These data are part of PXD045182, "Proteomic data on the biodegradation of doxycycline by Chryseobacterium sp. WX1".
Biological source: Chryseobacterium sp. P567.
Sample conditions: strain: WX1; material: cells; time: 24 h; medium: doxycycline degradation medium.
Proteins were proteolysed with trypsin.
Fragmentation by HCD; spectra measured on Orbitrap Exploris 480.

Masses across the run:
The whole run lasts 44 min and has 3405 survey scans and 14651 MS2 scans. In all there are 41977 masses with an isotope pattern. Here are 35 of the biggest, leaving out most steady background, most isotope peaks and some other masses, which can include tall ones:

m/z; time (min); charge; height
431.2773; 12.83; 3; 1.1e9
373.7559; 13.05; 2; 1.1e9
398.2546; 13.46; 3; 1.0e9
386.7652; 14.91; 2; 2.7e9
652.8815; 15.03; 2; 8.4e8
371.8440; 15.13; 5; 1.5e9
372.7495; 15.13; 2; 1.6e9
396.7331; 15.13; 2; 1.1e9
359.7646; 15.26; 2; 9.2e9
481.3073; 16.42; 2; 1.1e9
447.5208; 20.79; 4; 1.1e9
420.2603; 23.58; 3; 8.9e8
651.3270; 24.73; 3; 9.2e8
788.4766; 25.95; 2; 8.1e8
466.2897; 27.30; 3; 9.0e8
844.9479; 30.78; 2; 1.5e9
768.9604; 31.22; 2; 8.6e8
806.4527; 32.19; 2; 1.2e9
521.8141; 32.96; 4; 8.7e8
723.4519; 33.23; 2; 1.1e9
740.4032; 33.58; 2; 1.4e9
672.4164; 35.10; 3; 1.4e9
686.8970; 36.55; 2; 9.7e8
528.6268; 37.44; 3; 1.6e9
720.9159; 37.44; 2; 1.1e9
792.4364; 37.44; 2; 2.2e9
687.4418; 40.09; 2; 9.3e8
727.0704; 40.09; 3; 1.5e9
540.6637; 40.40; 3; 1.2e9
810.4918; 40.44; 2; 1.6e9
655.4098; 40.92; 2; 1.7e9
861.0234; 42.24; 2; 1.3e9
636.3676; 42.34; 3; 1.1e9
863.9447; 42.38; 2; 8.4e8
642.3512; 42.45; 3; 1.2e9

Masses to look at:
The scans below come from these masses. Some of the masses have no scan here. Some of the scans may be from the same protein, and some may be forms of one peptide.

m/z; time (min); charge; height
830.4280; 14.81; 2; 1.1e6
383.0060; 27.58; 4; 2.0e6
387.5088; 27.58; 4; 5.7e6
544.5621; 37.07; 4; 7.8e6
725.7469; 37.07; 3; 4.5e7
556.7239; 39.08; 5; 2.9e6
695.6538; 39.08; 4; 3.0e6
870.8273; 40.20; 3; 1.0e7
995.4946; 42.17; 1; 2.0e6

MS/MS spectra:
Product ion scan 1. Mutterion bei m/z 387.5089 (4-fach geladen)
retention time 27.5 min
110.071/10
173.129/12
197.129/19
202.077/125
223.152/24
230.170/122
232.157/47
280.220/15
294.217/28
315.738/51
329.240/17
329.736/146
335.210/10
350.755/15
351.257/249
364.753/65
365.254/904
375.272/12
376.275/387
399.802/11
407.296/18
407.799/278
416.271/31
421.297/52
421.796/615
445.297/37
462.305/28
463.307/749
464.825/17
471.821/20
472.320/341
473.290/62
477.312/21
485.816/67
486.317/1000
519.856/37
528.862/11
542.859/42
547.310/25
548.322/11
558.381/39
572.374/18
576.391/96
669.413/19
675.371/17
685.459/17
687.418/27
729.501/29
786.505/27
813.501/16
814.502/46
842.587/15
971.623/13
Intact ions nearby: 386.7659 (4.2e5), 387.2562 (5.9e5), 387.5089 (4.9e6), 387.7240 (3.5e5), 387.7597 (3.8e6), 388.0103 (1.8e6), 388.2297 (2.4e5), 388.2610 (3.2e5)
What each peak is:
| m/z | ion |
|---|---|
| 376.275 | y(1) |
| 463.307 | y(2) |
| 232.157 | y(2)^2 |
| 576.391 | y(3) |
| 294.217 | b(1)^2 |
| 329.736 | b(2)^2 |
| 729.501 | b(3) |
| 365.254 | b(3)^2 |
| 842.587 | b(4) |
| 421.796 | b(4)^2 |
| 971.623 | b(5) |
| 486.317 | b(5)^2 |
| 542.859 | b(6)^2 |
| 445.297 | y(2)-H2O |
| 223.152 | y(2)-H2O^2 |
| 558.381 | y(3)-H2O |
| 687.418 | y(4)-H2O |
| 477.312 | b(5)-H2O^2 |
| 230.170 | intact tag |
Peptide: (tmt)-K(tmt)AALELSK(tmt)
How sure: 99%

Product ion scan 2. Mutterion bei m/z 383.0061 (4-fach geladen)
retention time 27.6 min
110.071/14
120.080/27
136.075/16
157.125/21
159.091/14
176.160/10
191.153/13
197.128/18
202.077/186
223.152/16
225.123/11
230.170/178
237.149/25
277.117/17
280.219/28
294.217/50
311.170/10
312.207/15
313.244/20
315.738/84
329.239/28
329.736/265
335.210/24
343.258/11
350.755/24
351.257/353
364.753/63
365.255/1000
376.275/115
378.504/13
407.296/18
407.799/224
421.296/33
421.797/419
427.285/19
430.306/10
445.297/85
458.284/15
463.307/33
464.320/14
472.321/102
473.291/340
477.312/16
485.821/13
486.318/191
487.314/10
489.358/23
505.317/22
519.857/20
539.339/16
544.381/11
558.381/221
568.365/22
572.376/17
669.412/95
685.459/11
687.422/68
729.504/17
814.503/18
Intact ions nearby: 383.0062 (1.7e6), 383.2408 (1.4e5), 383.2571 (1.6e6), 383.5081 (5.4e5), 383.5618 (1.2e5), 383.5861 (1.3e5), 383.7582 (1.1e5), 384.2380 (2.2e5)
Against scan 1, the neutral mass is about 18.01 Da lighter. Shared peaks include that scan's b(1)^2, b(2)^2, b(3), b(3)^2, b(4)^2, b(5)^2 and y(1). Shifted by that mass, divided by the ion's charge: scan 1's y(2) to 445.297, y(2)^2 to 223.152, y(3) to 558.381.
What each peak is:
| m/z | ion |
|---|---|
| 376.275 | y(1) |
| 445.297 | y(2) |
| 223.152 | y(2)^2 |
| 558.381 | y(3) |
| 687.422 | y(4) |
| 294.217 | b(1)^2 |
| 329.736 | b(2)^2 |
| 729.504 | b(3) |
| 365.255 | b(3)^2 |
| 421.797 | b(4)^2 |
| 486.318 | b(5)^2 |
| 427.285 | y(2)-H2O |
| 669.412 | y(4)-H2O |
| 335.210 | y(4)-H2O^2 |
| 477.312 | b(5)-H2O^2 |
| 568.365 | b(7)-H2O^2 |
| 378.504 | prec-H2O^4 |
| 230.170 | intact tag |
Peptide: (tmt)-K(tmt)AALELS(-h2o)K(tmt)
How sure: 90%

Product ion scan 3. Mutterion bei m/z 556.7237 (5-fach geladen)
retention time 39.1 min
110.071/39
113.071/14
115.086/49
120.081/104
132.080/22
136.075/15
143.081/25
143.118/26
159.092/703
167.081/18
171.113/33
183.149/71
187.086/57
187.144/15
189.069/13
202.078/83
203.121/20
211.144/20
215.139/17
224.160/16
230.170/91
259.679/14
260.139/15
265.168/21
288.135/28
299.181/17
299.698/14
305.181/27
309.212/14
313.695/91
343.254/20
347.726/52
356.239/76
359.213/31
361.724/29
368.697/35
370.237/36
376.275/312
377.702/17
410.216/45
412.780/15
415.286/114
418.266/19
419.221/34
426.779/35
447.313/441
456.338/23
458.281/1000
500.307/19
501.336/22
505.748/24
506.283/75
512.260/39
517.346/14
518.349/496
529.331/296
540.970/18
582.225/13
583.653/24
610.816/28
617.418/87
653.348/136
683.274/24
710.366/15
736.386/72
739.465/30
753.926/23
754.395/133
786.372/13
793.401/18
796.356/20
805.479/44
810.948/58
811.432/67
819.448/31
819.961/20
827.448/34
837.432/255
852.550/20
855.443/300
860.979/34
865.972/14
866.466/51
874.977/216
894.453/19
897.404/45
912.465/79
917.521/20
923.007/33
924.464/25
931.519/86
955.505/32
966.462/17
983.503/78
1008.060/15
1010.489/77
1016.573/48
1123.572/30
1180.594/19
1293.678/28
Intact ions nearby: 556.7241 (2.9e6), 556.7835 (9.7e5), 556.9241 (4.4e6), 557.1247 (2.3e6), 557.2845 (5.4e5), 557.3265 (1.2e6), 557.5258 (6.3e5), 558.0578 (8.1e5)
What each peak is:
| m/z | ion |
|---|---|
| 376.275 | y(1) |
| 447.313 | y(2) |
| 224.160 | y(2)^2 |
| 518.349 | y(3) |
| 259.679 | y(3)^2 |
| 617.418 | y(4) |
| 309.212 | y(4)^2 |
| 805.479 | y(6) |
| 415.286 | b(2) |
| 529.331 | b(3) |
| 265.168 | b(3)^2 |
| 313.695 | b(4)^2 |
| 739.465 | b(5) |
| 370.237 | b(5)^2 |
| 852.550 | b(6) |
| 426.779 | b(6)^2 |
| 753.926 | b(12)^2 |
| 810.948 | b(13)^2 |
| 540.970 | b(13)^3 |
| 874.977 | b(14)^2 |
| 583.653 | b(14)^3 |
| 931.519 | b(15)^2 |
| 1016.573 | b(17)^2 |
| 305.181 | b(4)-NH3^2 |
| 361.724 | b(5)-NH3^2 |
| 418.266 | b(6)-NH3^2 |
| 865.972 | b(14)-H2O^2 |
| 866.466 | b(14)-NH3^2 |
| 923.007 | b(15)-NH3^2 |
| 1008.060 | b(17)-NH3^2 |
| 501.336 | a(3) |
| 288.135 | int(GMV) |
| 110.071 | imm(H) |
| 230.170 | intact tag |
Peptide: GK(tmt)NPIITLTSHDNQLLGMVAAK(tmt)
How sure: 99%

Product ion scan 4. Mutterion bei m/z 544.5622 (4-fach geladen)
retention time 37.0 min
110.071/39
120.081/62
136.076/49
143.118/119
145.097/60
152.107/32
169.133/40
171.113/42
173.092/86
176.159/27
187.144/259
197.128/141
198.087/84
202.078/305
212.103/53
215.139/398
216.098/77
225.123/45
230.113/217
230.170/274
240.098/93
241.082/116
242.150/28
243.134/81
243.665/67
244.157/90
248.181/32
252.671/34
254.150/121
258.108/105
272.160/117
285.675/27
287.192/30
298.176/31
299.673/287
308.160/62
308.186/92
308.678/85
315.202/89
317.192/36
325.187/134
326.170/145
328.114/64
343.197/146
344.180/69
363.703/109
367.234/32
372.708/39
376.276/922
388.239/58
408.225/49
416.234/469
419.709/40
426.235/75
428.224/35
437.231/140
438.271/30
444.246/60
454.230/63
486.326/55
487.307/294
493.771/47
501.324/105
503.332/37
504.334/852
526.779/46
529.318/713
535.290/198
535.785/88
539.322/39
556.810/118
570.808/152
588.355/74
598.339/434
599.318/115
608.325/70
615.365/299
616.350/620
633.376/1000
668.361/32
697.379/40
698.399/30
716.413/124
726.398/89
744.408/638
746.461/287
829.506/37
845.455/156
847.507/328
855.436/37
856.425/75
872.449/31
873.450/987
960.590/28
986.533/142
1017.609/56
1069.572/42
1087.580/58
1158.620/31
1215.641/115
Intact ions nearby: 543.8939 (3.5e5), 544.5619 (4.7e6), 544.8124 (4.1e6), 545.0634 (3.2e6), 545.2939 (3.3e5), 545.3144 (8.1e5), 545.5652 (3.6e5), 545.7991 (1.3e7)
What each peak is:
| m/z | ion |
|---|---|
| 376.276 | y(1) |
| 504.334 | y(2) |
| 252.671 | y(2)^2 |
| 633.376 | y(3) |
| 317.192 | y(3)^2 |
| 746.461 | y(4) |
| 847.507 | y(5) |
| 960.590 | y(6) |
| 1017.609 | y(7) |
| 716.413 | y(11)^2 |
| 287.192 | b(1) |
| 416.234 | b(2) |
| 529.318 | b(3) |
| 616.350 | b(4) |
| 744.408 | b(5) |
| 873.450 | b(6) |
| 986.533 | b(7) |
| 1087.580 | b(8) |
| 1158.620 | b(9) |
| 1215.641 | b(10) |
| 486.326 | y(2)-H2O |
| 487.307 | y(2)-NH3 |
| 244.157 | y(2)-NH3^2 |
| 615.365 | y(3)-H2O |
| 308.186 | y(3)-H2O^2 |
| 308.678 | y(3)-NH3^2 |
| 598.339 | b(4)-H2O |
| 726.398 | b(5)-H2O |
| 855.436 | b(6)-H2O |
| 856.425 | b(6)-NH3 |
| 1069.572 | b(8)-H2O |
| 388.239 | a(2) |
| 501.324 | a(3) |
| 588.355 | a(4) |
| 845.455 | a(6) |
| 143.118 | int(GI-CO) |
| 145.097 | int(TA-CO) |
| 171.113 | int(GI) |
| 173.092 | int(TA) |
| 187.144 | int(LT-CO) |
| 197.128 | int(LT-H2O) |
| 198.087 | int(SQ-H2O) |
| 212.103 | int(TAG-H2O) |
| 215.139 | int(LT) |
| 216.098 | int(SQ) |
| 225.123 | int(EL-H2O) |
| 230.113 | int(TAG) |
| 240.098 | int(QE-H2O) |
| 242.150 | int(AGI) |
| 243.134 | int(EL) |
| 254.150 | int(GIT-H2O) |
| 258.108 | int(QE) |
| 272.160 | int(GIT) |
| 326.170 | int(ELT-H2O) |
| 343.197 | int(LTAG) |
| 344.180 | int(ELT) |
| 230.170 | intact tag |
Peptide: (tmt)-GELSQELTAGITIEQK(tmt)
How sure: 99%

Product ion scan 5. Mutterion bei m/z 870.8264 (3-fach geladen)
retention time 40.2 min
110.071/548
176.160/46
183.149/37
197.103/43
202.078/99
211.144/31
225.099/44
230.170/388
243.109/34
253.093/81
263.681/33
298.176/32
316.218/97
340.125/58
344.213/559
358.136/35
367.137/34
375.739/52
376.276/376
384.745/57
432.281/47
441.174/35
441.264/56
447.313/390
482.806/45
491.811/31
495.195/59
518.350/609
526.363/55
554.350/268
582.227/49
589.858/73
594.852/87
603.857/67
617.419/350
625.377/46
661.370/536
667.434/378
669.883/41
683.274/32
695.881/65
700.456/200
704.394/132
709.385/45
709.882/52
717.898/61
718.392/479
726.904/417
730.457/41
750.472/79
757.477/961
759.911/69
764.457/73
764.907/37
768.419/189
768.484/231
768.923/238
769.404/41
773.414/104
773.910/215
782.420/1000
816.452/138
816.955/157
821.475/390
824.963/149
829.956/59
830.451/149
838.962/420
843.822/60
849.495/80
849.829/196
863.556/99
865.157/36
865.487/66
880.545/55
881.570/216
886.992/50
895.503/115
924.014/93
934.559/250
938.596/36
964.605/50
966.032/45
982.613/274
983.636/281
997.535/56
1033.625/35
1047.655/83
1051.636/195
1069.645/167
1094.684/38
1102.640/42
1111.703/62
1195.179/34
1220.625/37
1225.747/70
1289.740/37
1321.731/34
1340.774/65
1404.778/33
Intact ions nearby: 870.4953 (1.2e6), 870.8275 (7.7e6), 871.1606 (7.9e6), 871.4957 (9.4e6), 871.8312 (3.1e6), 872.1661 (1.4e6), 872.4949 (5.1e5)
Against scan 3, the neutral mass is about 169.12 Da lighter. Shared peaks include scan 3's y(1), y(2), y(3) and y(4).
What each peak is:
| m/z | ion |
|---|---|
| 376.276 | y(1) |
| 447.313 | y(2) |
| 518.350 | y(3) |
| 617.419 | y(4) |
| 764.457 | y(5) |
| 821.475 | y(6) |
| 934.559 | y(7) |
| 1289.740 | y(10) |
| 1404.778 | y(11) |
| 344.213 | b(1) |
| 441.264 | b(2) |
| 554.350 | b(3) |
| 667.434 | b(4) |
| 768.484 | b(5) |
| 881.570 | b(6) |
| 982.613 | b(7) |
| 1069.645 | b(8) |
| 603.857 | b(9)^2 |
| 1321.731 | b(10) |
| 661.370 | b(10)^2 |
| 718.392 | b(11)^2 |
| 782.420 | b(12)^2 |
| 838.962 | b(13)^2 |
| 895.503 | b(14)^2 |
| 924.014 | b(15)^2 |
| 997.535 | b(16)^2 |
| 700.456 | y(5)-CH4SO |
| 757.477 | y(6)-CH4SO |
| 1111.703 | y(9)-CH4SO |
| 1225.747 | y(10)-CH4SO |
| 1340.774 | y(11)-CH4SO |
| 750.472 | b(5)-H2O |
| 863.556 | b(6)-H2O |
| 964.605 | b(7)-H2O |
| 1051.636 | b(8)-H2O |
| 594.852 | b(9)-H2O^2 |
| 709.385 | b(11)-H2O^2 |
| 709.882 | b(11)-NH3^2 |
| 773.414 | b(12)-H2O^2 |
| 773.910 | b(12)-NH3^2 |
| 829.956 | b(13)-H2O^2 |
| 830.451 | b(13)-NH3^2 |
| 886.992 | b(14)-NH3^2 |
| 316.218 | a(1) |
| 849.495 | prec-CH4SO^3 |
| 865.157 | prec-NH3^3 |
| 183.149 | int(PI-CO) |
| 197.103 | int(SH-CO) |
| 211.144 | int(PI) |
| 225.099 | int(SH) |
| 243.109 | int(NQ) |
| 253.093 | int(HD) |
| 340.125 | int(SHD) |
| 358.136 | int(DNQ) |
| 367.137 | int(HDN) |
| 441.174 | int(TSHD) |
| 495.195 | int(HDNQ) |
| 110.071 | imm(H) |
| 230.170 | intact tag |
| 849.829 | prec-CH4SO^3 13C |
| 865.487 | prec-NH3^3 13C |
Peptide: (tmt)-NPIITLTSHDNQLLGM(ox)VAAK(tmt)
How sure: 99%

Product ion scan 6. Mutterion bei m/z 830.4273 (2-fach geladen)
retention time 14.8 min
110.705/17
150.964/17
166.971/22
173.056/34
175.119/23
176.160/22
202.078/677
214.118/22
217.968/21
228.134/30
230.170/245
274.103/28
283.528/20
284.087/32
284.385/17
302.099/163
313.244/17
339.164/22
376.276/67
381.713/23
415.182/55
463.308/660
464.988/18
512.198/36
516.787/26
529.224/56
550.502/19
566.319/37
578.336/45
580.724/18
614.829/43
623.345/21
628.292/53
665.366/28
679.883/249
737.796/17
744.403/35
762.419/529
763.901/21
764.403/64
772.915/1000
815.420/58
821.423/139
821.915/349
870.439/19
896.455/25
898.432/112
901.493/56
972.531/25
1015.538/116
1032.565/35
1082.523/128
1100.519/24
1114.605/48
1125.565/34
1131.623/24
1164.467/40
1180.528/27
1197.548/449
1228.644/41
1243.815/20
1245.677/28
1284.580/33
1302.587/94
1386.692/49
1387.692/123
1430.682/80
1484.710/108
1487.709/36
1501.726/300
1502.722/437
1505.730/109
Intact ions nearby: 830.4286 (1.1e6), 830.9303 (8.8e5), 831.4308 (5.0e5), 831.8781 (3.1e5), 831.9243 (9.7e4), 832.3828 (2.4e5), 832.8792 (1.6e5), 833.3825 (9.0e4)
What each peak is:
| m/z | ion |
|---|---|
| 376.276 | y(1) |
| 463.308 | y(2) |
| 578.336 | y(3) |
| 665.366 | y(4) |
| 762.419 | y(5) |
| 1032.565 | y(7) |
| 516.787 | y(7)^2 |
| 1131.623 | y(8) |
| 566.319 | y(8)^2 |
| 1245.677 | y(9) |
| 623.345 | y(9)^2 |
| 679.883 | y(10)^2 |
| 744.403 | y(11)^2 |
| 772.915 | y(12)^2 |
| 173.056 | b(2) |
| 302.099 | b(3) |
| 415.182 | b(4) |
| 529.224 | b(5) |
| 628.292 | b(6) |
| 898.432 | b(8) |
| 1082.523 | b(10) |
| 1197.548 | b(11) |
| 1284.580 | b(12) |
| 901.493 | y(6)-NH3 |
| 1015.538 | y(7)-NH3 |
| 1114.605 | y(8)-NH3 |
| 1228.644 | y(9)-NH3 |
| 614.829 | y(9)-NH3^2 |
| 764.403 | y(12)-NH3^2 |
| 284.087 | b(3)-H2O |
| 512.198 | b(5)-NH3 |
| 1180.528 | b(11)-NH3 |
| 274.103 | a(3) |
| 870.439 | a(8) |
| 821.423 | prec-H2O^2 |
| 821.915 | prec-NH3^2 |
| 214.118 | int(NV) |
| 228.134 | int(LN) |
| 230.170 | intact tag |
Peptide: DGELNVNRPSDSK(tmt)
How sure: 99%

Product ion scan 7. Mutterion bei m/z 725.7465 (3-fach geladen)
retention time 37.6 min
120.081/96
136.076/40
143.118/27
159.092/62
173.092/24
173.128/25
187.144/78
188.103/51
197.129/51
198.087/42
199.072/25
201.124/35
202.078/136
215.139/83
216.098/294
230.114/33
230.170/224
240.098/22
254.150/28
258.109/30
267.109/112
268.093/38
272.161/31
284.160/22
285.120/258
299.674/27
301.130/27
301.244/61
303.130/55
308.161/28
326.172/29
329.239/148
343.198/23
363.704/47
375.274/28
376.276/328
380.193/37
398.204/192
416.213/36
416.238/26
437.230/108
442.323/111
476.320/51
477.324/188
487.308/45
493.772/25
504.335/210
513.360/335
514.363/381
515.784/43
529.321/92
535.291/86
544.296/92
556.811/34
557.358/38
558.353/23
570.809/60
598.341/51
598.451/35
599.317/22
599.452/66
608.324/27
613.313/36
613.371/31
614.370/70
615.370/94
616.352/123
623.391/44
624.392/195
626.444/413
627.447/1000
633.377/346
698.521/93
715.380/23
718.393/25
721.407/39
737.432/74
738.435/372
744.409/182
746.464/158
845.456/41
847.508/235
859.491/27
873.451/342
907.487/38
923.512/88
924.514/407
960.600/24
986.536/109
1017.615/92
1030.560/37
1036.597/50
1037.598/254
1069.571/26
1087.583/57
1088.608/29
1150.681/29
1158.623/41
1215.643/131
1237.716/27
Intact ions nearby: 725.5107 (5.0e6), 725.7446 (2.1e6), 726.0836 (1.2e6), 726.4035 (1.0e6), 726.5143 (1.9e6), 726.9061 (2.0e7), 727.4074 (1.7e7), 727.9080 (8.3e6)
Same neutral mass as scan 4, at another charge. Recurring here: that scan's b(10), y(1), y(2), y(3), y(4), y(5), y(6) and y(7).
What each peak is:
| m/z | ion |
|---|---|
| 376.276 | y(1) |
| 504.335 | y(2) |
| 633.377 | y(3) |
| 746.464 | y(4) |
| 847.508 | y(5) |
| 960.600 | y(6) |
| 1017.615 | y(7) |
| 416.238 | b(2) |
| 529.321 | b(3) |
| 616.352 | b(4) |
| 744.409 | b(5) |
| 873.451 | b(6) |
| 986.536 | b(7) |
| 1087.583 | b(8) |
| 1158.623 | b(9) |
| 1215.643 | b(10) |
| 487.308 | y(2)-NH3 |
| 615.370 | y(3)-H2O |
| 598.341 | b(4)-H2O |
| 1069.571 | b(8)-H2O |
| 845.456 | a(6) |
| 230.114 | int(TAG) |
| 254.150 | int(GIT-H2O) |
| 272.161 | int(GIT) |
| 343.198 | int(LTAG) |
| 230.170 | intact tag |
Peptide: (tmt)-GELSQELTAGITIEQK(tmt)
How sure: 99%

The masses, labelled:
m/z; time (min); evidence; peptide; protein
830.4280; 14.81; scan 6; DGELNVNRPSDSK(tmt); rplF
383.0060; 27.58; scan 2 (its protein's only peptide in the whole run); (tmt)-K(tmt)AALELS(-h2o)K(tmt); Histone H1 (A0A411DHK6) (rests on one peptide)
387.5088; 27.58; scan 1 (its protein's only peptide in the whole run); (tmt)-K(tmt)AALELSK(tmt); Histone H1 (A0A411DHK6) (rests on one peptide)
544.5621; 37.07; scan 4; (tmt)-GELSQELTAGITIEQK(tmt); rplF
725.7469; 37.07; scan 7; (tmt)-GELSQELTAGITIEQK(tmt); rplF
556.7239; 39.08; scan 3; GK(tmt)NPIITLTSHDNQLLGMVAAK(tmt); rplF
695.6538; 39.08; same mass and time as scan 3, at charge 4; GK(tmt)NPIITLTSHDNQLLGMVAAK(tmt); rplF
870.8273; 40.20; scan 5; (tmt)-NPIITLTSHDNQLLGM(ox)VAAK(tmt); rplF
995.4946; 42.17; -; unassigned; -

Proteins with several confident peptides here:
- Scans 3, 4, 5, 6 and 7: 4 peptides of Large ribosomal subunit protein uL6 (rplF, A0A1Z3W7M0, Chryseobacterium indologenes). These scans cover residues 31-59 and 130-151 of its 181 residues.